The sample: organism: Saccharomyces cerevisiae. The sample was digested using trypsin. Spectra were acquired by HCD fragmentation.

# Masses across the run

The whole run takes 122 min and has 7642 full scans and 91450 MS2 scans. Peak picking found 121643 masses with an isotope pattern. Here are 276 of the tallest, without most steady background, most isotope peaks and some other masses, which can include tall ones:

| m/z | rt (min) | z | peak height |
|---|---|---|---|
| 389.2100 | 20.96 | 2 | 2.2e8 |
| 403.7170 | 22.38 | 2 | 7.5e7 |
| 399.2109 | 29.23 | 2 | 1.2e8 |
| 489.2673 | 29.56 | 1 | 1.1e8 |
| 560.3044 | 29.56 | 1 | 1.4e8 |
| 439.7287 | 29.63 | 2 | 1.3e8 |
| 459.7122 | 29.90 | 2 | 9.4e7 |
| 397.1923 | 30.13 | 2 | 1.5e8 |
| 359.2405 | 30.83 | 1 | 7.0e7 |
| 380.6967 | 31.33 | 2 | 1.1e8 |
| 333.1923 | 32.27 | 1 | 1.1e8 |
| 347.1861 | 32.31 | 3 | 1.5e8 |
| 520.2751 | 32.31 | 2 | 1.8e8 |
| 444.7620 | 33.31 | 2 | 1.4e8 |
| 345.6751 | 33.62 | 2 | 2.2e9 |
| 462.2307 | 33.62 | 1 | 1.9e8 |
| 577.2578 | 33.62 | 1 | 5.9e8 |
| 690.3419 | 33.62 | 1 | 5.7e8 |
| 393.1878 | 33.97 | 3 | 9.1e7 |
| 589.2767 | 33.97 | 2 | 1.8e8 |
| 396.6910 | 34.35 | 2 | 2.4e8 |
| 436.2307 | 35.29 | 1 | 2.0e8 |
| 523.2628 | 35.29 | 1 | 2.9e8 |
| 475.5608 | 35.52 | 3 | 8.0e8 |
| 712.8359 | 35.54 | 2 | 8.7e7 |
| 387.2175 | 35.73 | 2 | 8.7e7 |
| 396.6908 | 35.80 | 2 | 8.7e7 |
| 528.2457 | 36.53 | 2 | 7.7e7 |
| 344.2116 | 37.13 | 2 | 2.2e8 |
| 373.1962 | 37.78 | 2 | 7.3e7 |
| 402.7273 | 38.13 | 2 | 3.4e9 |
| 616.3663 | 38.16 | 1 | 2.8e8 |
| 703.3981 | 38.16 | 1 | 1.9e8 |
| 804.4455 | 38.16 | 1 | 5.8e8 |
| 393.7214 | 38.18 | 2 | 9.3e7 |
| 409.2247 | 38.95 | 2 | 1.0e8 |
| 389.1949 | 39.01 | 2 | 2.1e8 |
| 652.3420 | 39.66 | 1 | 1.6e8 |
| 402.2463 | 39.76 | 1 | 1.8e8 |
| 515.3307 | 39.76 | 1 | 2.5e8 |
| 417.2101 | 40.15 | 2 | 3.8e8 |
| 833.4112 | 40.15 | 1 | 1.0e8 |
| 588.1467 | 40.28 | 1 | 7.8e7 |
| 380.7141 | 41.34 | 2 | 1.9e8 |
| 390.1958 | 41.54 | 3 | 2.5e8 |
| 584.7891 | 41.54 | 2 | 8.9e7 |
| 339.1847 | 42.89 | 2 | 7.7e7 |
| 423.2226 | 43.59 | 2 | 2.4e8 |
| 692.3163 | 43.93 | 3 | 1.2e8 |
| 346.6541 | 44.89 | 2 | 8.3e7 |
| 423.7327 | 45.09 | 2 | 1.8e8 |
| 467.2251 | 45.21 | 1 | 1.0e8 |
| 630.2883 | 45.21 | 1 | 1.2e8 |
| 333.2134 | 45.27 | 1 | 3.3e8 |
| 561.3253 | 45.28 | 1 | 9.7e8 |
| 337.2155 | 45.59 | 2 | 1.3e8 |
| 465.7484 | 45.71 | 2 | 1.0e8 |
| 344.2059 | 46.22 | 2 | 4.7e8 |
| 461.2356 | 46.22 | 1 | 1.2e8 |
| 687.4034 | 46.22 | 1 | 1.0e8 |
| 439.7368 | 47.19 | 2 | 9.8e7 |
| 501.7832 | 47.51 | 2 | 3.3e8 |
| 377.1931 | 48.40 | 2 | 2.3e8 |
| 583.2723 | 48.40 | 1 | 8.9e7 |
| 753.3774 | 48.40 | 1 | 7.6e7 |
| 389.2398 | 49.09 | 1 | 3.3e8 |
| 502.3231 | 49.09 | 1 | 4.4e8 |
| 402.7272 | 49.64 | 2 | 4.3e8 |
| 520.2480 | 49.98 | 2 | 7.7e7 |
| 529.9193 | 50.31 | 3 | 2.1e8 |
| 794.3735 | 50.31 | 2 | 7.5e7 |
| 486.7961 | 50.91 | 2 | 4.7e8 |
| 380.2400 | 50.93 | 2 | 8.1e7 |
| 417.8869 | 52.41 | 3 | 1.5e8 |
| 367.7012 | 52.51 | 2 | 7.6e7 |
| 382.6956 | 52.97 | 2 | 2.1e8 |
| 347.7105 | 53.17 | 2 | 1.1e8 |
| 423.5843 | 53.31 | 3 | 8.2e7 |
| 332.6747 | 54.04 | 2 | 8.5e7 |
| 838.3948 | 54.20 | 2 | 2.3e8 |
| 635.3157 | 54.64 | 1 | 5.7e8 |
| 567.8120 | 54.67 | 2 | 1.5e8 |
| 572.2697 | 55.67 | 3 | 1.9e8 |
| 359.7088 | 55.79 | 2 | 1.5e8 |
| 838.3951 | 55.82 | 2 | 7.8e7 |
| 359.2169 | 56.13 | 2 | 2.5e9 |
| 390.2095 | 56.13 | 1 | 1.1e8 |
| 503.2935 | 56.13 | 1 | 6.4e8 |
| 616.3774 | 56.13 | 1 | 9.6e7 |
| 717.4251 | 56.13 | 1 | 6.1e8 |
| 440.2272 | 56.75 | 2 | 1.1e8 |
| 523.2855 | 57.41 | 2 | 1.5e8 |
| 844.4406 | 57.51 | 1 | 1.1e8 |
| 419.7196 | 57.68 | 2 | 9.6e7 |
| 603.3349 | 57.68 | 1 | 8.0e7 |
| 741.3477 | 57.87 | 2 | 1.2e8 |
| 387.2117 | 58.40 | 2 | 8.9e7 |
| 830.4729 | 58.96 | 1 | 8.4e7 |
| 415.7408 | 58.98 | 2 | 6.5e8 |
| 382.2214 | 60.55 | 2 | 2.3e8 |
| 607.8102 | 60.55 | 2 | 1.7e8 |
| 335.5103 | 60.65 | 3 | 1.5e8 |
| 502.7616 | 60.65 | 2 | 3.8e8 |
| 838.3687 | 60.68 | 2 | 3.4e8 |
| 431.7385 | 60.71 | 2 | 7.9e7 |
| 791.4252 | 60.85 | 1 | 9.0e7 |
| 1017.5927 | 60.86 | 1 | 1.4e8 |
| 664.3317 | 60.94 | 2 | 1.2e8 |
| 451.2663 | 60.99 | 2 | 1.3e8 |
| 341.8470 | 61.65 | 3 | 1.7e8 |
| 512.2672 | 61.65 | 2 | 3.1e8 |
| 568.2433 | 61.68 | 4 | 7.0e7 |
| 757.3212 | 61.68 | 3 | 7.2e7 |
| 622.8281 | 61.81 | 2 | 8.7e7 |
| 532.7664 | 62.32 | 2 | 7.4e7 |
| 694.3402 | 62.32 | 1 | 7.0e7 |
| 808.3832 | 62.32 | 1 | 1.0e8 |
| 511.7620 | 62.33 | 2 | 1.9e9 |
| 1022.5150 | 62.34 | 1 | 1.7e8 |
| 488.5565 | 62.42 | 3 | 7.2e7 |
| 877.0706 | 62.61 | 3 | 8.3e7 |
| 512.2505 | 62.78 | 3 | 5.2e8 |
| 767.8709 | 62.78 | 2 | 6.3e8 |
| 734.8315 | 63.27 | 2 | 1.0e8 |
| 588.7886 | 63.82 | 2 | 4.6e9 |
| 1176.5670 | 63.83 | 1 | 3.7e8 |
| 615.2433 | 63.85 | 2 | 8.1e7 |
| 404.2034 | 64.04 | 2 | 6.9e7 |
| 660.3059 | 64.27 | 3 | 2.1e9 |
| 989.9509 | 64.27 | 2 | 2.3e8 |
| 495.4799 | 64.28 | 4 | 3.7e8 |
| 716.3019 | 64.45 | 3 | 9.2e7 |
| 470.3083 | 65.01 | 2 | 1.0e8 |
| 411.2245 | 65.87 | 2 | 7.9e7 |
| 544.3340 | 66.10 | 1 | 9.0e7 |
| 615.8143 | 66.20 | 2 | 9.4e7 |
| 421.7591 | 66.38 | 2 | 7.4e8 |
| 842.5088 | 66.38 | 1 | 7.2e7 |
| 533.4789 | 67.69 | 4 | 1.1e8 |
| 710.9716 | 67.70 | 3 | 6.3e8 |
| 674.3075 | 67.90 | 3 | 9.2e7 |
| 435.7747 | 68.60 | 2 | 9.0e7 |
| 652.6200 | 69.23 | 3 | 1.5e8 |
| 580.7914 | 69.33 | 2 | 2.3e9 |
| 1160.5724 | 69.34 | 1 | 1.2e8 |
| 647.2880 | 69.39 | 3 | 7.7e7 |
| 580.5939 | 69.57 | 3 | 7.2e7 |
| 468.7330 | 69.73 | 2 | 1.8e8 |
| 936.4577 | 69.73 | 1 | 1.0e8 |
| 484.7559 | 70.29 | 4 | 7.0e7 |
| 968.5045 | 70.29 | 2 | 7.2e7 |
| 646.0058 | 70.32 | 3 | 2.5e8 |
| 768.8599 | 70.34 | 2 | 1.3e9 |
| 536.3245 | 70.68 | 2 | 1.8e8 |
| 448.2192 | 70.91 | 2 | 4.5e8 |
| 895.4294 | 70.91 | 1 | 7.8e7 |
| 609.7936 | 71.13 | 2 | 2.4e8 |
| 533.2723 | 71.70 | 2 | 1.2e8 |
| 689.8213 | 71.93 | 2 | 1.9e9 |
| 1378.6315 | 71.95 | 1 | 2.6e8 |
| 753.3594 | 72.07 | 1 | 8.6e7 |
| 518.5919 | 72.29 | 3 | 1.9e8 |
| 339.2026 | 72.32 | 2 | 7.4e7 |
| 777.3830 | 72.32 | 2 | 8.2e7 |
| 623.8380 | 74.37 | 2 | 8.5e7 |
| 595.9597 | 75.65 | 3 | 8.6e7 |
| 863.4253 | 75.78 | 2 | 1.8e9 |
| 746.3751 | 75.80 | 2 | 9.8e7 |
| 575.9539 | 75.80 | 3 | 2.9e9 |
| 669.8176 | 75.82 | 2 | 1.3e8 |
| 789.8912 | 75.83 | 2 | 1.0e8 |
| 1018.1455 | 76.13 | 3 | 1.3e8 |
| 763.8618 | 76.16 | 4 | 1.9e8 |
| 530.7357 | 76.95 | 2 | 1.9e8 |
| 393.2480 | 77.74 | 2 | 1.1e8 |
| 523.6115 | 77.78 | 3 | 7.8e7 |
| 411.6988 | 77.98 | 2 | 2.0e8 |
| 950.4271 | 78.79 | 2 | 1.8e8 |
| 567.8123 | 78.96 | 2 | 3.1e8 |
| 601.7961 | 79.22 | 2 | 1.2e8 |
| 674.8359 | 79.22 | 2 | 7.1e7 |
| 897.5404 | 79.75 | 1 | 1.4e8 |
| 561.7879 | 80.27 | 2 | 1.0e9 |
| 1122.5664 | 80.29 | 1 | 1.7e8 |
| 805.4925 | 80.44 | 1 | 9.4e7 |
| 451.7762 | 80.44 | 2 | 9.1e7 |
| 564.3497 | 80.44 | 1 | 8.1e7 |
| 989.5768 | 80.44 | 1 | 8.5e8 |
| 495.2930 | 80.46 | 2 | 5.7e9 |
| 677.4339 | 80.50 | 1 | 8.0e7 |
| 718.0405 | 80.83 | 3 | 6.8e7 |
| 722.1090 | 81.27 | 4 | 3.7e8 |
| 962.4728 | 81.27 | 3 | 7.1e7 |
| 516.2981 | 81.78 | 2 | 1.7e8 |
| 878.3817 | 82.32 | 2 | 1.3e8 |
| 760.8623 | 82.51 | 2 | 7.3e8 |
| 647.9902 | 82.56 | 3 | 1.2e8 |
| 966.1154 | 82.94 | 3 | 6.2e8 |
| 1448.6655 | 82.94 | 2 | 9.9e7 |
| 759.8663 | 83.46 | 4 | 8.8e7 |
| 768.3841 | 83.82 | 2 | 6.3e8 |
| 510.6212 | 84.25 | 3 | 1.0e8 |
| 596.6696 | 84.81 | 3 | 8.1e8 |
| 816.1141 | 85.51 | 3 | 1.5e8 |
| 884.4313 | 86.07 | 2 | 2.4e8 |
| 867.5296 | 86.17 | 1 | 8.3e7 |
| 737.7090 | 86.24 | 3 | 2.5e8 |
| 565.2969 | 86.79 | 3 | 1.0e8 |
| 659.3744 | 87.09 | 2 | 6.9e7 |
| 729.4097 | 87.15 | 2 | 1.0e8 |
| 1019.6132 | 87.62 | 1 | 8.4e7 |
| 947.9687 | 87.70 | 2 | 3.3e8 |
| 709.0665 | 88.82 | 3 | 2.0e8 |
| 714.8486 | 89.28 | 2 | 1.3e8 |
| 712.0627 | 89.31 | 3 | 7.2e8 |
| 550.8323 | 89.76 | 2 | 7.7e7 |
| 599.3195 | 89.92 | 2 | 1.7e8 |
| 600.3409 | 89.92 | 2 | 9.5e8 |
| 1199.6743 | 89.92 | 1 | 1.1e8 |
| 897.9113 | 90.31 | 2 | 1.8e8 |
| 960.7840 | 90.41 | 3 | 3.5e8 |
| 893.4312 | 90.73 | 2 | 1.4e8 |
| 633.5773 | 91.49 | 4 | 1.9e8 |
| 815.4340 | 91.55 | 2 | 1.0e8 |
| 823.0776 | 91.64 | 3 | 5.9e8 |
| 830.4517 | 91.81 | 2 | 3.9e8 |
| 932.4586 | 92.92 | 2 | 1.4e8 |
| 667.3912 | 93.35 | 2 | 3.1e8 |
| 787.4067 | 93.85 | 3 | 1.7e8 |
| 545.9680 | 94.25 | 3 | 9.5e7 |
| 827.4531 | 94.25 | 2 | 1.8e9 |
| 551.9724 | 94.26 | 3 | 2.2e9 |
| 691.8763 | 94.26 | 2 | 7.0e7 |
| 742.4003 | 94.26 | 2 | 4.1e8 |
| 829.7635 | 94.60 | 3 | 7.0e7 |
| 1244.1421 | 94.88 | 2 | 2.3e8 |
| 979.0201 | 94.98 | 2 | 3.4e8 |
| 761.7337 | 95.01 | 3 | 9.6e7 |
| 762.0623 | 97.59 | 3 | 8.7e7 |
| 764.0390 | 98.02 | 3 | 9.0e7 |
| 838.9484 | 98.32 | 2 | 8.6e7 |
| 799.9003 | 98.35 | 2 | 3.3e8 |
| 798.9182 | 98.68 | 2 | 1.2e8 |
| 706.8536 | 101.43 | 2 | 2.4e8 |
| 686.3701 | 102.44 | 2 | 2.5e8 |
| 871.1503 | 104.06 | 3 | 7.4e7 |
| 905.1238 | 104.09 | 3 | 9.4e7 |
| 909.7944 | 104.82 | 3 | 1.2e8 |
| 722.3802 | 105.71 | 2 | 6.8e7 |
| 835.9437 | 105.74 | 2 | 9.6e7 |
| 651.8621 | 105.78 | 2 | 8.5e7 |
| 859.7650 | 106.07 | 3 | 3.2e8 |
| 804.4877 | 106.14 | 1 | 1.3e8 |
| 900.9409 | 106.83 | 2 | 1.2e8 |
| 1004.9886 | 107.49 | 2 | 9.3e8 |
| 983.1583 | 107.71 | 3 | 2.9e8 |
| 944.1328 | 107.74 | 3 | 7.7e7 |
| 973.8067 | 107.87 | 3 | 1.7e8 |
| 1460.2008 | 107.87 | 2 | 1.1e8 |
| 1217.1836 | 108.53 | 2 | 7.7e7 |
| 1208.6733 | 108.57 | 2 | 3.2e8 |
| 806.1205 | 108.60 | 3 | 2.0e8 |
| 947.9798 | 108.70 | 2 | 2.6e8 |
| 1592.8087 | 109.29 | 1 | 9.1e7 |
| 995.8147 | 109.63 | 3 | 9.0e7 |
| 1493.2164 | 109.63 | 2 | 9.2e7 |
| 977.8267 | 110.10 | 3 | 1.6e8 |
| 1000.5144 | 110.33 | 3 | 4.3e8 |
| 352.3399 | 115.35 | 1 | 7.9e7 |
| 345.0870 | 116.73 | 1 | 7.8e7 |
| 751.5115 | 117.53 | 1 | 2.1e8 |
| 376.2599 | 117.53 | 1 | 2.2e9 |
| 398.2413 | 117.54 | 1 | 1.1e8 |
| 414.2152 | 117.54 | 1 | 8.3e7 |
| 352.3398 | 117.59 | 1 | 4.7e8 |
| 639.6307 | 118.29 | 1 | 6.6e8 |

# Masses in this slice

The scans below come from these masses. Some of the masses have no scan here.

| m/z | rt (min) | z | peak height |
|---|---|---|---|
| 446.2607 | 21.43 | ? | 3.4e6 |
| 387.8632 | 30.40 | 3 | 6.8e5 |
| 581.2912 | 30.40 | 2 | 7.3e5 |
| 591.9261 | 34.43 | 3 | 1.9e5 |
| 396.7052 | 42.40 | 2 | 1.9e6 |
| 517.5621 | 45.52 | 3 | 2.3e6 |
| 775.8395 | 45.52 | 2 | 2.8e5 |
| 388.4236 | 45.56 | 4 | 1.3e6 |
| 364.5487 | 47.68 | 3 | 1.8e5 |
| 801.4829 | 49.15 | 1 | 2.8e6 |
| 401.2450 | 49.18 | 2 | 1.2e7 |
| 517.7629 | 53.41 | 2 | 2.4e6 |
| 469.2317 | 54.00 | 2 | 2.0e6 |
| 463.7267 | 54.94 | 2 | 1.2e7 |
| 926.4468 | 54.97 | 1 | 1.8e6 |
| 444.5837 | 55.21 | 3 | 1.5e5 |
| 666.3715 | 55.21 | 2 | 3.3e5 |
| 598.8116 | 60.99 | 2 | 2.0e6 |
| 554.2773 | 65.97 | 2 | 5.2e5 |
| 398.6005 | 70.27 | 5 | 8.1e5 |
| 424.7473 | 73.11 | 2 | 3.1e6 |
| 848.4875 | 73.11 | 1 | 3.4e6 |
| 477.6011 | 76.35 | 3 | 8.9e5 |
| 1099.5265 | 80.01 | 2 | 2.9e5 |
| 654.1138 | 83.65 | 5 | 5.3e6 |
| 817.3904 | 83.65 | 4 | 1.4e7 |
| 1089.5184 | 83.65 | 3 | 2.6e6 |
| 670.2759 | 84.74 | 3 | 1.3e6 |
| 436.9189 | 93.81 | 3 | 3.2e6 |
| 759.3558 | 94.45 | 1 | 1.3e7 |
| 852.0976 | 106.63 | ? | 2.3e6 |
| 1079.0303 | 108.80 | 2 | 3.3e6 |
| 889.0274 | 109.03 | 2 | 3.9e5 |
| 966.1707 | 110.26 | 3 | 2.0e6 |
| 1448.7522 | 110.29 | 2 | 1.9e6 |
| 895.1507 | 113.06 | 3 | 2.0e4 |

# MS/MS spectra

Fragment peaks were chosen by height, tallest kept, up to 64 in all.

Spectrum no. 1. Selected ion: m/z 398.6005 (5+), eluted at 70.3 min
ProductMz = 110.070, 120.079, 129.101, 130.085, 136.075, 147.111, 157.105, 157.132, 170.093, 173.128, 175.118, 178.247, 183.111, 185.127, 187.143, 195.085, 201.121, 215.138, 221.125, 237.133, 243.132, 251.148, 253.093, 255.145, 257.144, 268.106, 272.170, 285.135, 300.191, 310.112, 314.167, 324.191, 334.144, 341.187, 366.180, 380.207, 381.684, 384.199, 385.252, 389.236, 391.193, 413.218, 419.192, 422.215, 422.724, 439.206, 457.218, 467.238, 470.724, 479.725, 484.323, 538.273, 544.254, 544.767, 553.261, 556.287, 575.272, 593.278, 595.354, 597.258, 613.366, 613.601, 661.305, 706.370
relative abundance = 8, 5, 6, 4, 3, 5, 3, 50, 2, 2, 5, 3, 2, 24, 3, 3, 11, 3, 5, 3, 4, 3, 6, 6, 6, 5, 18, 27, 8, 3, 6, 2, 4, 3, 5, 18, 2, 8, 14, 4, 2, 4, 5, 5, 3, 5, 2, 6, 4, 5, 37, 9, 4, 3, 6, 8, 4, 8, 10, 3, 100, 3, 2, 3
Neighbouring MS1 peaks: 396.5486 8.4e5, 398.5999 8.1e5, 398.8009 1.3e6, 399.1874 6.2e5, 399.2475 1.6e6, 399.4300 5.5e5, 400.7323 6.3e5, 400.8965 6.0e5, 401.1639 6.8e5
Top candidate: FHVTALGGTFDHIHDGHK, 99%
Peak assignments:
- 285.135: b2
- 538.273: b5-H2O
- 556.287: b5
- 110.070: Imm-H
- 593.278: y5
- 384.199: b3
- 129.101: y1-H2O
- 467.238: b4-H2O
- 257.144: a2
- 553.261: y9++
- 120.079: Imm-F
- 479.725: y8++
- 147.111: y1
- 422.215: y7++
- 243.132: b4++
- 470.724: y8-H2O++
- 544.254: y9-H2O++
- 575.272: y5-H2O
- 130.085: y1-NH3
- 310.112: int(HDG)
- 706.370: y6
- 341.187: y3

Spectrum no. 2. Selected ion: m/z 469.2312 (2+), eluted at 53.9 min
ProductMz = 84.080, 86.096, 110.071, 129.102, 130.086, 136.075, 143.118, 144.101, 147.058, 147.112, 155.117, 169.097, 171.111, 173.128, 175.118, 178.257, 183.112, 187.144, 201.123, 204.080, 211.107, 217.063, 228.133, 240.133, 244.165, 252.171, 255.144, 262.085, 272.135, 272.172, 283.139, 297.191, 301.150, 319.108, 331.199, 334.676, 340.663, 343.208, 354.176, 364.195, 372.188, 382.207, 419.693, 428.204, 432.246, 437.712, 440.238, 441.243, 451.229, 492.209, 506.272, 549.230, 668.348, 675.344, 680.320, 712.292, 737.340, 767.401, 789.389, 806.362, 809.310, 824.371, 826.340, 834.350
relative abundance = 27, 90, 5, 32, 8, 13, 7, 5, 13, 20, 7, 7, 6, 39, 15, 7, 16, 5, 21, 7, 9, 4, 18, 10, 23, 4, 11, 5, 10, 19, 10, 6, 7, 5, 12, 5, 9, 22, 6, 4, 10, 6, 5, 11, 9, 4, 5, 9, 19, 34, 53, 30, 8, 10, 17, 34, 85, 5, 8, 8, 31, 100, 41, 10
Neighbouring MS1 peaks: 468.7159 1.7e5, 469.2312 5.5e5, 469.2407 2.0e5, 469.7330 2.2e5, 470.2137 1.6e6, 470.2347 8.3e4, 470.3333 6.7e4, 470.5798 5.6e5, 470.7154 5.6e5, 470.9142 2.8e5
Top candidate: LSGC[+71.0371]YAPR, 90%
Peak assignments:
- 824.371: y7
- 86.096: Imm-L/I
- 737.340: y6
- 506.272: y4
- 173.128: a2
- 343.208: y3
- 201.123: b2
- 272.172: y2
- 680.320: y5
- 183.112: b2-H2O
- 175.118: y1
- 136.075: Imm-Y
- 255.144: y2-NH3
- 240.133: b3-H2O
- 340.663: y5++
- 806.362: y7-H2O
- 169.097: int(AP)
- 319.108: int(SGC[+71.0371])

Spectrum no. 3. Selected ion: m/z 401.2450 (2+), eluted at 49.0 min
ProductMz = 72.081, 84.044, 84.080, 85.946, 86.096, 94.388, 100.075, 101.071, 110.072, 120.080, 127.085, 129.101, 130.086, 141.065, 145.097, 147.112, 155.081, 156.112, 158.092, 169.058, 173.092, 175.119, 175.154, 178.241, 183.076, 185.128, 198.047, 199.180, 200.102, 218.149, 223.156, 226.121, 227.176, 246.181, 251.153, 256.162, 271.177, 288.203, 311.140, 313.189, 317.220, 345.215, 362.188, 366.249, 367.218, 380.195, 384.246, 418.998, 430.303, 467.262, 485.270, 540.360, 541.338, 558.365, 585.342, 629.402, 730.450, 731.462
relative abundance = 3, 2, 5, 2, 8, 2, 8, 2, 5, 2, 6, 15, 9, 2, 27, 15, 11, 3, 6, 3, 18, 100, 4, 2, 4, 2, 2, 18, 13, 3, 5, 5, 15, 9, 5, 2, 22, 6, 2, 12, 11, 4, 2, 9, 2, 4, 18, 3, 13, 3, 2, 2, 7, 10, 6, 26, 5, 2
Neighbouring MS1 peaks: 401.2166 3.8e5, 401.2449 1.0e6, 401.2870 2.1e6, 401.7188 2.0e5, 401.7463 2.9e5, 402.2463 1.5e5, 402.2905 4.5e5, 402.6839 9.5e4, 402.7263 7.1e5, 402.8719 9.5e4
Top candidate: ATAQIAVK, 99%
Peak assignments:
- 145.097: a2
- 629.402: y6
- 173.092: b2
- 147.112: y1
- 129.101: y1-H2O
- 430.303: y4
- 313.189: int(AQI)
- 317.220: y3
- 155.081: b2-H2O
- 558.365: y5
- 130.086: y1-NH3
- 246.181: y2
- 86.096: Imm-L/I
- 541.338: y5-NH3
- 84.080: Imm-K-NH3
- 226.121: b3-H2O
- 730.450: y7
- 72.081: Imm-V
- 467.262: b5-H2O
- 101.071: Imm-Q
- 485.270: b5
- 84.044: Imm-Q-NH3

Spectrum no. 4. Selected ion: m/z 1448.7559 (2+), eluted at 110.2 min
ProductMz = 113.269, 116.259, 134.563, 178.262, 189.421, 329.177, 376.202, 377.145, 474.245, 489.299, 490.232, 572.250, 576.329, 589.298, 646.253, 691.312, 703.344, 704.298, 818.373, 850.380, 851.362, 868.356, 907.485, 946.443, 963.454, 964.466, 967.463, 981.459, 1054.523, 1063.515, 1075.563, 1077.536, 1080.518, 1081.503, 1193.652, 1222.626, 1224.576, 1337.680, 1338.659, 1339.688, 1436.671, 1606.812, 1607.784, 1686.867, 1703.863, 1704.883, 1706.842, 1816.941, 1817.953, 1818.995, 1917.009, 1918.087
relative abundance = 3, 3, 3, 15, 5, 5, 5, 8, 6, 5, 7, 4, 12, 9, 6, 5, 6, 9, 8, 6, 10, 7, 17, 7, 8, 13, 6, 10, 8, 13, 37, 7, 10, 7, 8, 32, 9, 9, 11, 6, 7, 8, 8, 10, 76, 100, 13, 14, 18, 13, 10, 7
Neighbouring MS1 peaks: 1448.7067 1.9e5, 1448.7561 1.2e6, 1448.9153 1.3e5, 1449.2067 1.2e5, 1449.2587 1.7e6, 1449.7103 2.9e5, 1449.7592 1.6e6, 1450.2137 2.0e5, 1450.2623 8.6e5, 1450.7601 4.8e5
Top candidate: GGLTYNDFLVLPGLVDFPSSEVSLQTK, 90%
Peak assignments:
- 1703.863: y16
- 1075.563: y10
- 1222.626: y11
- 1817.953: y17 iso1
- 1816.941: y17
- 1063.515: b10-NH3
- 576.329: y5
- 981.459: b9
- 851.362: b8-NH3
- 1080.518: b10
- 1686.867: y16-NH3
- 1337.680: y12
- 704.298: b7-NH3
- 963.454: b9-H2O
- 1606.812: y15
- 850.380: b8-H2O
- 489.299: y4
- 329.177: b4

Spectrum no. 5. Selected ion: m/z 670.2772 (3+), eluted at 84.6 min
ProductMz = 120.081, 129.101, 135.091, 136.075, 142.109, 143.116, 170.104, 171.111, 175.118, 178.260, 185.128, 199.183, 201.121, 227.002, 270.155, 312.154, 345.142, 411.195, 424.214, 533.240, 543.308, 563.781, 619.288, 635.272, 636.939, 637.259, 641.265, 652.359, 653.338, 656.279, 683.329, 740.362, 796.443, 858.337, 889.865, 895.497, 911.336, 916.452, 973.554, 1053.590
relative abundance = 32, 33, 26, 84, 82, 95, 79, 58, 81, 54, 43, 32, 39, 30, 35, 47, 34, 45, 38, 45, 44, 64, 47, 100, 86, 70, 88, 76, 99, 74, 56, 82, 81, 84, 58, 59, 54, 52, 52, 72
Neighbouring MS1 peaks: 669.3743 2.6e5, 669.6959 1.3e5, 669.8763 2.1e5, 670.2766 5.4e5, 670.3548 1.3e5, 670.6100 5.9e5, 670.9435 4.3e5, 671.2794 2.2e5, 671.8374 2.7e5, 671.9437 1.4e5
Top candidate: unidentified

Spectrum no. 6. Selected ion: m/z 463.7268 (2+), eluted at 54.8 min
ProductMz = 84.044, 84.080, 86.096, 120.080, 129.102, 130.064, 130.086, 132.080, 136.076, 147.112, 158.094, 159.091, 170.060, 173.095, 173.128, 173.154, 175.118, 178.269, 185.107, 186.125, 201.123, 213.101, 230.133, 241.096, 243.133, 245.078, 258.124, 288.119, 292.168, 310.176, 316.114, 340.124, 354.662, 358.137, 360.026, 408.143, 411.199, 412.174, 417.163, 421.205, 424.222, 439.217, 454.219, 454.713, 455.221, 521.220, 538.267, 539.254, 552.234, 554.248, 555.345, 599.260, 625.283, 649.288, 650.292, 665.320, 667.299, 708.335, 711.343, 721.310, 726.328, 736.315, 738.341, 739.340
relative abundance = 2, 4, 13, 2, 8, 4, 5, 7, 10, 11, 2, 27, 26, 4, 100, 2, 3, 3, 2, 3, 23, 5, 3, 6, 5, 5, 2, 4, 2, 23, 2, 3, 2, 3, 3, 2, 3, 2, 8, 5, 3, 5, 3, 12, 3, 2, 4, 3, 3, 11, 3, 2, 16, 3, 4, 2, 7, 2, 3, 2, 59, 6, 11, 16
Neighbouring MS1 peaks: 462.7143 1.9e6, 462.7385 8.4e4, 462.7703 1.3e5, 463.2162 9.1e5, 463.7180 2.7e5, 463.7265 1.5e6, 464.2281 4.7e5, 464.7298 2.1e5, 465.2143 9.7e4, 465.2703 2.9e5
Top candidate: SLTADEYK, 99%
Peak assignments:
- 173.128: a2
- 726.328: y6
- 310.176: y2
- 201.123: b2
- 625.283: y5
- 86.096: Imm-L/I
- 554.248: y4
- 147.112: y1
- 136.076: Imm-Y
- 417.163: int(TADE)
- 129.102: y1-H2O
- 421.205: y3-H2O
- 245.078: int(DE)
- 130.086: y1-NH3
- 439.217: y3
- 288.119: int(TAD)
- 84.080: Imm-K-NH3
- 354.662: y6-H2O++
- 599.260: b6-H2O
- 84.044: Imm-E-H2O
- 316.114: int(ADE)
- 408.143: int(DEY)

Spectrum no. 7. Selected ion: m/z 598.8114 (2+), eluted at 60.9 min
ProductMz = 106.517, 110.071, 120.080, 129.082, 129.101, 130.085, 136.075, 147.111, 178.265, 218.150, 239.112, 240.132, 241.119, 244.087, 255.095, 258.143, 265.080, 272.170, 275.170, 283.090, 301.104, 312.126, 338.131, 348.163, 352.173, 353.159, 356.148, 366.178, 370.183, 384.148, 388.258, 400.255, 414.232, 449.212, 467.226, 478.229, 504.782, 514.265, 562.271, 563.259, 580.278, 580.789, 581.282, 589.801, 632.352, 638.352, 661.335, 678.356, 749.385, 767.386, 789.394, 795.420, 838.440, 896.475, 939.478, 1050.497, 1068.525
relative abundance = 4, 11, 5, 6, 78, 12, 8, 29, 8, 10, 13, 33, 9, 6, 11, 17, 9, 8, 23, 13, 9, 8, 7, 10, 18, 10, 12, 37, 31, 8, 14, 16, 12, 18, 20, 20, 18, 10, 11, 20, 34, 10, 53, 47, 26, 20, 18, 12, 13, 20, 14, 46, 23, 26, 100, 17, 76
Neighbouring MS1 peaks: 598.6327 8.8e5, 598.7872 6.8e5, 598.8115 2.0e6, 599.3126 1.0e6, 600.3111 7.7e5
Top candidate: KETAESYLGAK, 99%
Peak assignments:
- 939.478: y9
- 129.101: y1-H2O
- 1068.525: y10
- 589.801: p-H2O++
- 240.132: b2-H2O
- 147.111: y1
- 838.440: y8
- 275.170: y3
- 767.386: y7
- 638.352: y6
- 1050.497: b10
- 258.143: b2
- 388.258: y4
- 749.385: y7-H2O
- 130.085: y1-NH3
- 218.150: y2
- 241.119: b2-NH3
- 136.075: Imm-Y

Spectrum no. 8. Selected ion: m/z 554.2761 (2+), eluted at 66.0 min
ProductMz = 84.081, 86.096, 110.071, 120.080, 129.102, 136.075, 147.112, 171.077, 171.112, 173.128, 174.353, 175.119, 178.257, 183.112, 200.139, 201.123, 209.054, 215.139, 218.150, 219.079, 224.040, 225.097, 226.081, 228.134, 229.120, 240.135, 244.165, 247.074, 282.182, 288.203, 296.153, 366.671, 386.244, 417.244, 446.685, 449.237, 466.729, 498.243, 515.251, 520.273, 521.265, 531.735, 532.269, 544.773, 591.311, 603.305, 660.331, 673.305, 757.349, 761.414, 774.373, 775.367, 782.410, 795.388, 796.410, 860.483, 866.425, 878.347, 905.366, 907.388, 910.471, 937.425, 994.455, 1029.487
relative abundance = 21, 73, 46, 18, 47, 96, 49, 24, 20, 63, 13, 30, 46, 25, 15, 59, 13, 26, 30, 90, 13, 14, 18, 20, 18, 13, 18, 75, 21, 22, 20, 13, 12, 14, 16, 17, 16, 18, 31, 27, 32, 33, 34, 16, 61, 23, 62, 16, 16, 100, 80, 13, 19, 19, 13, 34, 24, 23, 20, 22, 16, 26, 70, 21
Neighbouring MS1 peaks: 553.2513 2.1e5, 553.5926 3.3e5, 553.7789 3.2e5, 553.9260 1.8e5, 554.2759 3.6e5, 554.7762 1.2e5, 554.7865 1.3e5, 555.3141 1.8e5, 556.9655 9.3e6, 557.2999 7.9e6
Top candidate: LGYNGADEIR, 99%
Peak assignments:
- 136.075: Imm-Y
- 774.373: y7
- 86.096: Imm-L/I
- 994.455: y9
- 660.331: y6
- 532.269: y4
- 515.251: y4-NH3
- 175.119: y1
- 937.425: y8
- 603.305: y5
- 288.203: y2
- 171.112: b2
- 757.349: y7-NH3
- 417.244: y3

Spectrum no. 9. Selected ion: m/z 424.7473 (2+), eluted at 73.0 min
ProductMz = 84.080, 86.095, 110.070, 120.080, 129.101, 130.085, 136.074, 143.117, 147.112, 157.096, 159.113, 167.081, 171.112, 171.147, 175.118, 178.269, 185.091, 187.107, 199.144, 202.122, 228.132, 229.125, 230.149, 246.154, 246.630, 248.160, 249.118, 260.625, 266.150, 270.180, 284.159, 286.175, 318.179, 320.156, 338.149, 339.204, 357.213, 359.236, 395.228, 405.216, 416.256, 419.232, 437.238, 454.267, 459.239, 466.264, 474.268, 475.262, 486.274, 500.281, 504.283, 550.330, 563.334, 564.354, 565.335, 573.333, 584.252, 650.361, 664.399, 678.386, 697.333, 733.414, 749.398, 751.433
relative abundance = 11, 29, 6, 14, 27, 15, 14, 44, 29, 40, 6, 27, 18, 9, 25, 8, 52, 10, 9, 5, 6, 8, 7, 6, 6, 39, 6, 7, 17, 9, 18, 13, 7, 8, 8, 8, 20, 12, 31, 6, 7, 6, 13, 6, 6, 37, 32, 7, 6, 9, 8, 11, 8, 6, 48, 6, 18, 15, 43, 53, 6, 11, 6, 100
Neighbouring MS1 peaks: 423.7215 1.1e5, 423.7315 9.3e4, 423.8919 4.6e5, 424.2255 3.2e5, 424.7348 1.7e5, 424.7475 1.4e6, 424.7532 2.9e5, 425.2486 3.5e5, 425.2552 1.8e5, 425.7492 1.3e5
Top candidate: PSVVAFTK, 99%
Peak assignments:
- 751.433: y7
- 185.091: b2
- 565.335: y5
- 143.117: int(VA-CO)
- 664.399: y6
- 157.096: a2
- 248.160: y2
- 466.264: y4
- 395.228: y3
- 147.112: y1
- 129.101: y1-H2O
- 167.081: b2-H2O
- 357.213: int(SVVA)
- 171.112: int(VA)
- 284.159: b3
- 266.150: b3-H2O
- 130.085: y1-NH3
- 120.080: Imm-F
- 286.175: int(SVV)
- 733.414: y7-H2O
- 84.080: Imm-K-NH3
- 187.107: int(SV)
- 171.147: int(VV-CO)
- 199.144: int(VV)
- 270.180: int(VVA)
- 318.179: int(VAF)
- 230.149: y2-H2O
- 159.113: int(SV-CO)
- 454.267: b5

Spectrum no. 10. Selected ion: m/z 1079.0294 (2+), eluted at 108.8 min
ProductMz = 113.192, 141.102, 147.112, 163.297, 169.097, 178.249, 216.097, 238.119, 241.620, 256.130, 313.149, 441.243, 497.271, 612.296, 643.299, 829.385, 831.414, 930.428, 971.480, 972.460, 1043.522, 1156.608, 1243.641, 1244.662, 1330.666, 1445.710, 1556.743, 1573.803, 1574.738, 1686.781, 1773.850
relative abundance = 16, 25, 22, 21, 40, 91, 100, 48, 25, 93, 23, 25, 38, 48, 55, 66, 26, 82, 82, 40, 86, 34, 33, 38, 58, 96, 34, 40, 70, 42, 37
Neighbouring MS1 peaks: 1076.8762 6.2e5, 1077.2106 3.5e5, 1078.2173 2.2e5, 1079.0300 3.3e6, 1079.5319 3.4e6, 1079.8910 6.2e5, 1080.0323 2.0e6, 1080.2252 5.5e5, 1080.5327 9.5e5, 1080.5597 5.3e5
Top candidate: SQPASLQDSSILTWSDFFK, 99%
Peak assignments:
- 216.097: b2
- 1445.710: y12
- 256.130: int(PAS)
- 1043.522: y8
- 930.428: y7
- 971.480: y17++
- 829.385: y6
- 1330.666: y11
- 643.299: y5
- 238.119: int(PAS-H2O)
- 612.296: int(PASLQD)
- 169.097: int(PA)
- 497.271: int(PASLQ)
- 1773.850: y15
- 1156.608: y9
- 1556.743: y13-NH3
- 1243.641: y10
- 141.102: int(PA-CO)
- 441.243: y3
- 313.149: b3
- 147.112: y1

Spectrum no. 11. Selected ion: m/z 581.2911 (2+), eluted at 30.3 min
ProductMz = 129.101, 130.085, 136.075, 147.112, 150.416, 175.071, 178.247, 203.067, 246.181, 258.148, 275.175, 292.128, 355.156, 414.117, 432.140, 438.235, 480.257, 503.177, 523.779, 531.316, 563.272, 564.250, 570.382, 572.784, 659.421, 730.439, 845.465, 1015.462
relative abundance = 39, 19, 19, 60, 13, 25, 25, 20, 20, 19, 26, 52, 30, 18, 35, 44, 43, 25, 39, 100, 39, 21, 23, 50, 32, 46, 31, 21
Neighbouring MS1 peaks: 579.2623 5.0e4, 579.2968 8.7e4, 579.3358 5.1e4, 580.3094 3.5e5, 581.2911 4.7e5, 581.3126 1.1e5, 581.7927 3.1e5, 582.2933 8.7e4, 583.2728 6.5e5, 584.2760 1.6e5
Top candidate: DSNDAKPSTVK, 99%
Peak assignments:
- 531.316: y5
- 147.112: y1
- 572.784: p-NH3++
- 730.439: y7
- 480.257: y9++
- 129.101: y1-H2O
- 523.779: y10++
- 432.140: b4
- 659.421: y6
- 845.465: y8
- 175.071: a2
- 503.177: b5
- 1015.462: b10
- 246.181: y2
- 203.067: b2
- 130.085: y1-NH3
- 414.117: b4-H2O

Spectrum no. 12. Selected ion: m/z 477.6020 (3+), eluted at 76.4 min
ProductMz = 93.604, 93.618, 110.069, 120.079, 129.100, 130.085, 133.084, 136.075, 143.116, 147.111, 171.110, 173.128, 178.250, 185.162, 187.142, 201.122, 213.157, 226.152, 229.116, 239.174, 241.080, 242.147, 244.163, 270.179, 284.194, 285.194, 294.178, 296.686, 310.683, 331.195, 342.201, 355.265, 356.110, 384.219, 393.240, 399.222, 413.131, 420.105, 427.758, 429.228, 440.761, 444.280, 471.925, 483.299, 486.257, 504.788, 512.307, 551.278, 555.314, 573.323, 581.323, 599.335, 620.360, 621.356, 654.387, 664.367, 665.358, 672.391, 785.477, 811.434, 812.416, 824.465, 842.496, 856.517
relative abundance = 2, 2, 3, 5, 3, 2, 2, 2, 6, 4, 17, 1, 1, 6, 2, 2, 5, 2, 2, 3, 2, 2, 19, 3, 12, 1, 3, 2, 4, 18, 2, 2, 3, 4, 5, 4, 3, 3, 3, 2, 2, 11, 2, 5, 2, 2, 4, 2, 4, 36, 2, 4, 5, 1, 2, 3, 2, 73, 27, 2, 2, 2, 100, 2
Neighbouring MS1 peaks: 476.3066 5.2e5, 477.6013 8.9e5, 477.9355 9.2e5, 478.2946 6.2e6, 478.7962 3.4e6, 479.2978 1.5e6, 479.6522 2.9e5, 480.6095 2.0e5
Top candidate: RLVNHFIQEFK, 85%
Peak assignments:
- 120.079: Imm-F
- 483.299: b4
- 620.360: b5
- 310.683: b5++
- 147.111: y1
- 384.219: b6++
- 294.178: y2
- 129.100: y1-H2O
- 110.069: Imm-H
- 664.367: y5
- 811.434: y6
- 504.788: b8++
- 130.085: y1-NH3
- 440.761: b7++
- 471.925: p-NH3+++
- 551.278: y4

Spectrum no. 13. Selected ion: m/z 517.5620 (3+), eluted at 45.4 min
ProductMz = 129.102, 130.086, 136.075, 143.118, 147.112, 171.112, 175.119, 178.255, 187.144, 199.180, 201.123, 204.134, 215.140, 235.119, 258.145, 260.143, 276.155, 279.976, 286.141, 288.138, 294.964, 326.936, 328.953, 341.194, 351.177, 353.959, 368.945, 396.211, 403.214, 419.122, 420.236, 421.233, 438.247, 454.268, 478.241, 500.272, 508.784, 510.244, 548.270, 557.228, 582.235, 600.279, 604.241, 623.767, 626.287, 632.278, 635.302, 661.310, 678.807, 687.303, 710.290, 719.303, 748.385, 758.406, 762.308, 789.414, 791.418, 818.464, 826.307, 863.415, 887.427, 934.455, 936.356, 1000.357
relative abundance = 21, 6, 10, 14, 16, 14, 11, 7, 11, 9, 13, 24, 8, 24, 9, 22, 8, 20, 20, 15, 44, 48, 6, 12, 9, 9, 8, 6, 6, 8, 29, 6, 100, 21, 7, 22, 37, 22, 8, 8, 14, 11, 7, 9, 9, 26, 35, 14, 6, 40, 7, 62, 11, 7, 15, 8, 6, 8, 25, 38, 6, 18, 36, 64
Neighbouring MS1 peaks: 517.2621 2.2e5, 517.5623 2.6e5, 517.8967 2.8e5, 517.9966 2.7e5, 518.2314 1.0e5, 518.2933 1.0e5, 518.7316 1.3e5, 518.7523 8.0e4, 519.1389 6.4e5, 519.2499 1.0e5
Top candidate: IC[+71.0371]EDM[+15.9949]RYDPHGK, 90%
Peak assignments:
- 438.247: y4
- 719.303: y11++
- 687.303: y11-CH4SO++
- 420.236: y4-H2O
- 632.278: y10++
- 204.134: y2
- 260.143: a2
- 510.244: y8++
- 129.102: y1-H2O
- 147.112: y1
- 288.138: b2
- 582.235: int(DM[+15.9949]RY)
- 341.194: y3
- 600.279: y10-CH4SO++
- 136.075: Imm-Y
- 623.767: y10-NH3++
- 419.122: int(C[+71.0371]ED)
- 557.228: b8++
- 478.241: y8-CH4SO++
- 710.290: y11-H2O++
- 130.086: y1-NH3

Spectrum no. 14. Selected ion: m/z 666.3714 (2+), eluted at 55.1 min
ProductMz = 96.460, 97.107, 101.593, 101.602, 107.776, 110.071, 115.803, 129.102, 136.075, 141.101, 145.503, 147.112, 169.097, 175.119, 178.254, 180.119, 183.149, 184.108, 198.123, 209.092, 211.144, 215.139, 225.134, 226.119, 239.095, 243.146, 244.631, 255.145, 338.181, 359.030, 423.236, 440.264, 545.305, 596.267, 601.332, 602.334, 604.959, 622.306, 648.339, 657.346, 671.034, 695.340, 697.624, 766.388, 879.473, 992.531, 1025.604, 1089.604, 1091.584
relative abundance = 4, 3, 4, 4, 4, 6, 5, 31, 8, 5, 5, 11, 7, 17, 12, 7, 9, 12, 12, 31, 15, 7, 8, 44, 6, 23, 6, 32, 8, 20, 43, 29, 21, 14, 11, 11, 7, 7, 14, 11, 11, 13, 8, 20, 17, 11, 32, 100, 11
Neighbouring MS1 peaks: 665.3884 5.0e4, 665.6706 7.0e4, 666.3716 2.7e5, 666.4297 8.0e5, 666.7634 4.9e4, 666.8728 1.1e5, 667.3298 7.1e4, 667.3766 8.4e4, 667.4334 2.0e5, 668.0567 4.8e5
Top candidate: NKPLIAVNM[Oxidation]TSK, 99%
Peak assignments:
- 1089.604: y10
- 226.119: b2-NH3
- 1025.604: y10-CH4SO
- 129.102: y1-H2O
- 243.146: b2
- 545.305: y10++
- 766.388: y7
- 879.473: y8
- 596.267: y5
- 695.340: y6
- 992.531: y9
- 147.112: y1
- 225.134: b2-H2O

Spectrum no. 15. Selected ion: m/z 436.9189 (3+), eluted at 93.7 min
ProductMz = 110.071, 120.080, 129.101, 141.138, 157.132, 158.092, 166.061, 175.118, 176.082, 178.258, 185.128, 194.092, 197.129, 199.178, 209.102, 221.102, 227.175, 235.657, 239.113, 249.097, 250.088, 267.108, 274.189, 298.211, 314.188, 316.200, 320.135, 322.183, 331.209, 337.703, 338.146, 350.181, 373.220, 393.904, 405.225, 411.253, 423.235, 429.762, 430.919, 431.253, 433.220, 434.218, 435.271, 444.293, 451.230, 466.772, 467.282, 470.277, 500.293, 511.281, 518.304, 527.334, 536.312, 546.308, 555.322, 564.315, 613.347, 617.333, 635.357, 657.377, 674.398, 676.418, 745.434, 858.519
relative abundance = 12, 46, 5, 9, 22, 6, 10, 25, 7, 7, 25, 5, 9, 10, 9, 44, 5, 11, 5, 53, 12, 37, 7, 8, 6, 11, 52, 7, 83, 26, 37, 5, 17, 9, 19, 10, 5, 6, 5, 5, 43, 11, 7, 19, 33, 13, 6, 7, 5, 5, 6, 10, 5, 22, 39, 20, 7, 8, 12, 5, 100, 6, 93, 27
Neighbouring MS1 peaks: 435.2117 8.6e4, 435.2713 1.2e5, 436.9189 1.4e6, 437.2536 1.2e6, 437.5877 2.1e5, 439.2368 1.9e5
Top candidate: LIAYQREFLR, 98%
Peak assignments:
- 745.434: b6
- 120.080: Imm-F
- 433.220: int(REF)
- 175.118: y1
- 546.308: y4-H2O
- 564.315: y4
- 373.220: b6++
- 199.178: a2
- 298.211: b3
- 435.271: y3
- 158.092: y1-NH3
- 511.281: b8++
- 431.253: p-H2O+++ iso1
- 227.175: b2
- 430.919: p-H2O+++

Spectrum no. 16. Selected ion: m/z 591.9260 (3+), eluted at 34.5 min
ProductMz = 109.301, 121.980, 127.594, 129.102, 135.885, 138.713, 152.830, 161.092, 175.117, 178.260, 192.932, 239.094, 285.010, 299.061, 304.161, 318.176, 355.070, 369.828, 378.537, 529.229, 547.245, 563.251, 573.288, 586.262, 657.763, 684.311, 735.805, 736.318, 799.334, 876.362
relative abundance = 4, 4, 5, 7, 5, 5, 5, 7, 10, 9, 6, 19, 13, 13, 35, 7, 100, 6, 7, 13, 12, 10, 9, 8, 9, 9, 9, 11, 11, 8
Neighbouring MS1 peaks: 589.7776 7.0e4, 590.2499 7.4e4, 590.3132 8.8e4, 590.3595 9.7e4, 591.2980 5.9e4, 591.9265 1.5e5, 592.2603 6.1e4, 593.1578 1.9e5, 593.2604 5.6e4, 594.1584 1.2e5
Top candidate: STSGKEDGNVDHAGDER, 90%
Peak assignments:
- 304.161: y2
- 529.229: y5-H2O
- 547.245: y5
- 799.334: y7
- 175.117: y1
- 684.311: y6
- 735.805: b15++
- 876.362: b9
- 161.092: a2

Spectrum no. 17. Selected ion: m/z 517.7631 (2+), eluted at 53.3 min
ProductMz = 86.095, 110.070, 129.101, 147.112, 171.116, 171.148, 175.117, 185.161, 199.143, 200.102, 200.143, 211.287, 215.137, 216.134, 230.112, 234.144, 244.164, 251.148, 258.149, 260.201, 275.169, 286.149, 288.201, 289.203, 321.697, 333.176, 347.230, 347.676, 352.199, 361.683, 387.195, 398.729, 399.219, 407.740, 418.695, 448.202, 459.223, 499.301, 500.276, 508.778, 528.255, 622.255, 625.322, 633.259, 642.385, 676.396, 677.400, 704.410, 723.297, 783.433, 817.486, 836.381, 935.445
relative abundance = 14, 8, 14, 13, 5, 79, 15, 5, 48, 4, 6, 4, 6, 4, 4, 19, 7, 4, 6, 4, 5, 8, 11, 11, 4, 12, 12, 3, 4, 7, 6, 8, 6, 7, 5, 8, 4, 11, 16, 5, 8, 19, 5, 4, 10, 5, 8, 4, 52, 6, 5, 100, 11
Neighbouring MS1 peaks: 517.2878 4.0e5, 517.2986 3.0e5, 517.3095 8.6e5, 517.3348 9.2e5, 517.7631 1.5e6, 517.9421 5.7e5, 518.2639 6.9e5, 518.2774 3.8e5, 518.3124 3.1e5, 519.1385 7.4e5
Top candidate: VVITC[+71.0371]DEGK, 90%
Peak assignments:
- 836.381: y7
- 171.148: a2
- 723.297: y6
- 199.143: b2
- 622.255: y5
- 129.101: y1-H2O
- 86.095: Imm-L/I
- 147.112: y1
- 333.176: y3
- 935.445: y8
- 448.202: y4
- 215.137: int(IT)
- 418.695: y7++
- 459.223: y8-H2O++

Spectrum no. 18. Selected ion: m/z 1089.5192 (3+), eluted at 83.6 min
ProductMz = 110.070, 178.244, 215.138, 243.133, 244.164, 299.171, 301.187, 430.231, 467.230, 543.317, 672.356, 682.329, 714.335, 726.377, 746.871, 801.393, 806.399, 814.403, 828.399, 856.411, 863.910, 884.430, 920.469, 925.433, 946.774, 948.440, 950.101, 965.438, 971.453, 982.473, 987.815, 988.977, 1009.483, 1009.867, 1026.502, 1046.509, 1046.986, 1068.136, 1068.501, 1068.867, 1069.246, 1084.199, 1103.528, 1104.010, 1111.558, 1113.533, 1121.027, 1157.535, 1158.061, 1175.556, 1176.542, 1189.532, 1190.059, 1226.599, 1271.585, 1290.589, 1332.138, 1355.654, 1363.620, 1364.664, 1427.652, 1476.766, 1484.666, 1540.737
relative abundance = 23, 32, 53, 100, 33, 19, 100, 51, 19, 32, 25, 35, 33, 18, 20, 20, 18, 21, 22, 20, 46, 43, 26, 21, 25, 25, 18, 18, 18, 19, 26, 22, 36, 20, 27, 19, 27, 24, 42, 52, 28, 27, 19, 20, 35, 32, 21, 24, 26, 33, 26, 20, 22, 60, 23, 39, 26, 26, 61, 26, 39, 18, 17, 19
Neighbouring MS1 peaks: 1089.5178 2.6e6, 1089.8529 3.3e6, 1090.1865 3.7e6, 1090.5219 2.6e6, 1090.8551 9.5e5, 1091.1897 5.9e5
Top candidate: LELGQGQYHSIEHYALHDNIM[Oxidation]EEIEGPK, 99%
Peak assignments:
- 301.187: y3
- 243.133: b2
- 1363.620: y23++
- 1226.599: b11
- 215.138: a2
- 430.231: y4
- 863.910: b15++
- 884.430: y8-CH4SO
- 1068.501: y18-H2O++
- 1427.652: y12
- 1290.589: y11
- 1009.483: b9-NH3
- 682.329: y12-CH4SO++
- 1111.558: y10-CH4SO
- 1175.556: y10
- 714.335: y12++
- 244.164: y2
- 543.317: y5
- 1113.533: b10
- 1026.502: b9
- 920.469: b16++
- 1355.654: b12
- 948.440: y8
- 672.356: y6
- 1157.535: y10-H2O
- 110.070: Imm-H
- 988.977: b17++
- 828.399: b14++
- 1121.027: y19++
- 801.393: y7
- 746.871: b13++
- 1103.528: b19++
- 1540.737: y13
- 1046.509: b18++
- 299.171: int(LGQ)
- 726.377: b7
- 806.399: y14++

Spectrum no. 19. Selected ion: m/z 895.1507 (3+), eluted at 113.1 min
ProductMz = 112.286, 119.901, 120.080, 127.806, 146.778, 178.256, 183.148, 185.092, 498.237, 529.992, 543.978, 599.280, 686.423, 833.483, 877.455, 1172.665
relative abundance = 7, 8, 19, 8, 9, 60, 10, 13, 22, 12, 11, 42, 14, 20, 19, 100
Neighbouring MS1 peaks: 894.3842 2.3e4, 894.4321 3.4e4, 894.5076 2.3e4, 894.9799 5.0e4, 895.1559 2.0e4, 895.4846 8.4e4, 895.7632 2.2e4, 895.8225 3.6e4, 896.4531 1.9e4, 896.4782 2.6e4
Top candidate: unidentified

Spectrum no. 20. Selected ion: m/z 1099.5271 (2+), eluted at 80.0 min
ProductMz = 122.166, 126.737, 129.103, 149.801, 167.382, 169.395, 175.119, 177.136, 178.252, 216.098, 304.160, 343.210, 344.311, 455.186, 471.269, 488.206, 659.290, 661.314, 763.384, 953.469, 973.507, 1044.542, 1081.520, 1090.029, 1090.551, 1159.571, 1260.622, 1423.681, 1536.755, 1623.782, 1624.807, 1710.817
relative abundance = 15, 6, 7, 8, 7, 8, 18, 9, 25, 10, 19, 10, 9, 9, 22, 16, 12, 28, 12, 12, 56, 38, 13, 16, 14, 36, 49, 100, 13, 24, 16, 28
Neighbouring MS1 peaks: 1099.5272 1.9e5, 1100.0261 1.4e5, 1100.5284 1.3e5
Top candidate: SQSNASSIYTDAPLYEQPAR, 99%
Peak assignments:
- 1423.681: y12
- 973.507: y8
- 1260.622: y11
- 1044.542: y9
- 1159.571: y10
- 1710.817: y15
- 1623.782: y14
- 471.269: y4
- 175.119: y1
- 488.206: b5
- 1536.755: y13
- 763.384: y6
- 216.098: b2
- 343.210: y3

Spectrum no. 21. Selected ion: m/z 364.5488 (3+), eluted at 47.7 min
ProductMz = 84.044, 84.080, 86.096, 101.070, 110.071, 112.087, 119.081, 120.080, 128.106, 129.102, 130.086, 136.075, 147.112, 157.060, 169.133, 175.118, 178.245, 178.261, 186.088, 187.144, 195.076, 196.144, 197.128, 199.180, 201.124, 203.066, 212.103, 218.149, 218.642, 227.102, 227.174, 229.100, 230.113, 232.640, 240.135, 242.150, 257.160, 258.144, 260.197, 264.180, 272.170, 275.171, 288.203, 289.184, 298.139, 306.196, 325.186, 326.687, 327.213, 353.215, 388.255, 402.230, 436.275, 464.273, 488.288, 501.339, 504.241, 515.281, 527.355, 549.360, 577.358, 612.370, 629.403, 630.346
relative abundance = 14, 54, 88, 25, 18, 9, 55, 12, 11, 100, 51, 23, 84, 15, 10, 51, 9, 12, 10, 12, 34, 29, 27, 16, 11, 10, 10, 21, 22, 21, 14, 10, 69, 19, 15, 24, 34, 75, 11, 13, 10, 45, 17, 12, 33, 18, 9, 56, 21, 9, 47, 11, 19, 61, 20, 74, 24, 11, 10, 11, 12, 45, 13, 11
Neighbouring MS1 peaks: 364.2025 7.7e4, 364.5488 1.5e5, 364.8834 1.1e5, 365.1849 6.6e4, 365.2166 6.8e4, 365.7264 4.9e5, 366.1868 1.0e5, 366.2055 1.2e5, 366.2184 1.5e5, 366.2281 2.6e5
Top candidate: RLGHLPEAAK, 99%
Peak assignments:
- 129.102: y1-H2O
- 86.096: Imm-L/I
- 147.112: y1
- 258.144: y5++
- 464.273: b4
- 84.080: Imm-K-NH3
- 130.086: y1-NH3
- 298.139: int(PEA)
- 218.149: y2
- 327.213: b3
- 436.275: a4
- 232.640: b4++
- 110.071: Imm-H
- 84.044: Imm-E-H2O
- 289.184: y3
- 577.358: b5
- 515.281: y5
- 402.230: b7++
- 201.124: y2-NH3
- 549.360: a5
- 112.087: Imm-R-NH3

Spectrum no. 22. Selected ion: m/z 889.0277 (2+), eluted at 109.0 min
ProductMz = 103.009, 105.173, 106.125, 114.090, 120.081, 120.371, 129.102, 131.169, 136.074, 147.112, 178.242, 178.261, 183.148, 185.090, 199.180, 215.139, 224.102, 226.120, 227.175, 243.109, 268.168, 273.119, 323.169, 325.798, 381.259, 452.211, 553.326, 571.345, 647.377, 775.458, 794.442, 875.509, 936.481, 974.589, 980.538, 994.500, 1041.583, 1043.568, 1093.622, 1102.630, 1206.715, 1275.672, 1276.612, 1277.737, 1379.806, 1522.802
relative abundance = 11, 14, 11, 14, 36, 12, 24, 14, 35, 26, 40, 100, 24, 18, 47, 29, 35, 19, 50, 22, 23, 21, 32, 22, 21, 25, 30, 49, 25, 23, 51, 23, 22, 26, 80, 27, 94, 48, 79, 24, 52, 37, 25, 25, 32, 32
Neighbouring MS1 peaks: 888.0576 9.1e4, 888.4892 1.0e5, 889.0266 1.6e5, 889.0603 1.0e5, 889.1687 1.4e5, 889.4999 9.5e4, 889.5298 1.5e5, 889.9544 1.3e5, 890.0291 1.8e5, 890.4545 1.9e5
Top candidate: LIATTALISVFSTQLAK, 99%
Peak assignments:
- 980.538: y9
- 1093.622: y10
- 1206.715: y11
- 794.442: y7
- 227.175: b2
- 571.345: b6
- 199.180: a2
- 120.081: Imm-F
- 553.326: b6-H2O
- 147.112: y1
- 647.377: y6
- 1277.737: y12
- 129.102: y1-H2O
- 875.509: y8-H2O

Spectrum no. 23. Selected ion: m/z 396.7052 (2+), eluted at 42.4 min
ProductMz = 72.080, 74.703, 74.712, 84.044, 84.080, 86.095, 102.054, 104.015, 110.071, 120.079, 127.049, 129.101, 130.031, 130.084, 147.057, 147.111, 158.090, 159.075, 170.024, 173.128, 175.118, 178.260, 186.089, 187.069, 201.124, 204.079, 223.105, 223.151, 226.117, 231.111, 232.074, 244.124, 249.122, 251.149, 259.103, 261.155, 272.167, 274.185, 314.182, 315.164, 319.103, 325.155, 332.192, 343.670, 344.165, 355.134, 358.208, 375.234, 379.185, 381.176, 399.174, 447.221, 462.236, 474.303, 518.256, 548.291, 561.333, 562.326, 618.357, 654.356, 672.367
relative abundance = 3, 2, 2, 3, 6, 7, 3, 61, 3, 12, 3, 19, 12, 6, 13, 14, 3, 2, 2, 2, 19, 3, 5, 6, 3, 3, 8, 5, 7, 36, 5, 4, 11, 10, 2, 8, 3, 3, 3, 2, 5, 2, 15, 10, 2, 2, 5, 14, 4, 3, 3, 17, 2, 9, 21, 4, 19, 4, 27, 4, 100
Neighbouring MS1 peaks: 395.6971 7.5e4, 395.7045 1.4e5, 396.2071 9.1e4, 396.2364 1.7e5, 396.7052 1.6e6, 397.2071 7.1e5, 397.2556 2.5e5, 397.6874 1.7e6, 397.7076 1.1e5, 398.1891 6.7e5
Top candidate: C[+71.0371]GSVTVR, 90%
Peak assignments:
- 618.357: y6
- 175.118: y1
- 561.333: y5
- 375.234: y3
- 147.057: a1
- 474.303: y4
- 319.103: b3
- 358.208: y3-NH3
- 232.074: b2
- 274.185: y2
- 272.167: y5-H2O++
- 72.080: Imm-V
- 204.079: a2
- 158.090: y1-NH3

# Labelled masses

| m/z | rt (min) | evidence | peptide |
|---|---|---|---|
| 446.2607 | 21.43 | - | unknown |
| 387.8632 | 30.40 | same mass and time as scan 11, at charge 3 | DSNDAKPSTVK |
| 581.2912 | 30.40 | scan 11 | DSNDAKPSTVK |
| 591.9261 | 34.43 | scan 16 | STSGKEDGNVDHAGDER |
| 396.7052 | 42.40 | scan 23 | C[+71.0371]GSVTVR |
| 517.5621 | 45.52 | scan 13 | IC[+71.0371]EDM[+15.9949]RYDPHGK |
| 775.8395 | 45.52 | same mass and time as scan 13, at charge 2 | IC[+71.0371]EDM[+15.9949]RYDPHGK |
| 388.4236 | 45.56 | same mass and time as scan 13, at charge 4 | IC[+71.0371]EDM[+15.9949]RYDPHGK |
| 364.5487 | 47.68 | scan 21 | RLGHLPEAAK |
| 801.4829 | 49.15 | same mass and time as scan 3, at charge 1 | ATAQIAVK |
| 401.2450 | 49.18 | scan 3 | ATAQIAVK |
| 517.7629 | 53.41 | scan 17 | VVITC[+71.0371]DEGK |
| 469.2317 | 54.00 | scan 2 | LSGC[+71.0371]YAPR |
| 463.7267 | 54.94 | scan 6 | SLTADEYK |
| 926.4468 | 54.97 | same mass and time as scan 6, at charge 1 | SLTADEYK |
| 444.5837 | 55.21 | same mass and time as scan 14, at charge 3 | NKPLIAVNM[Oxidation]TSK |
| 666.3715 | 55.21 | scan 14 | NKPLIAVNM[Oxidation]TSK |
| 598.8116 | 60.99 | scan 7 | KETAESYLGAK |
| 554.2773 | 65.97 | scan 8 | LGYNGADEIR |
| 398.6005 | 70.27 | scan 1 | FHVTALGGTFDHIHDGHK |
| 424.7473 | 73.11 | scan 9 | PSVVAFTK |
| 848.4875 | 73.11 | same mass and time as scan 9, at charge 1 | PSVVAFTK |
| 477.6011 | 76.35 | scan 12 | RLVNHFIQEFK |
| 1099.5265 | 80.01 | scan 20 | SQSNASSIYTDAPLYEQPAR |
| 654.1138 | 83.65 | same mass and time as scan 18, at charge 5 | LELGQGQYHSIEHYALHDNIM[Oxidation]EEIEGPK |
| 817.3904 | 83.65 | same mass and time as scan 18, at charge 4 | LELGQGQYHSIEHYALHDNIM[Oxidation]EEIEGPK |
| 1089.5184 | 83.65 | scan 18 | LELGQGQYHSIEHYALHDNIM[Oxidation]EEIEGPK |
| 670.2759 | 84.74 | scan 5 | unknown |
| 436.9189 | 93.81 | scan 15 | LIAYQREFLR |
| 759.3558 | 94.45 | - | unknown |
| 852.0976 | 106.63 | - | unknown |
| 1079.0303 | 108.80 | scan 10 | SQPASLQDSSILTWSDFFK |
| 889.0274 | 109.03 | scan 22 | LIATTALISVFSTQLAK |
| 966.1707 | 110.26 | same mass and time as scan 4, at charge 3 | GGLTYNDFLVLPGLVDFPSSEVSLQTK |
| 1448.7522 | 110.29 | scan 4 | GGLTYNDFLVLPGLVDFPSSEVSLQTK |
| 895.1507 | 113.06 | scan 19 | unknown |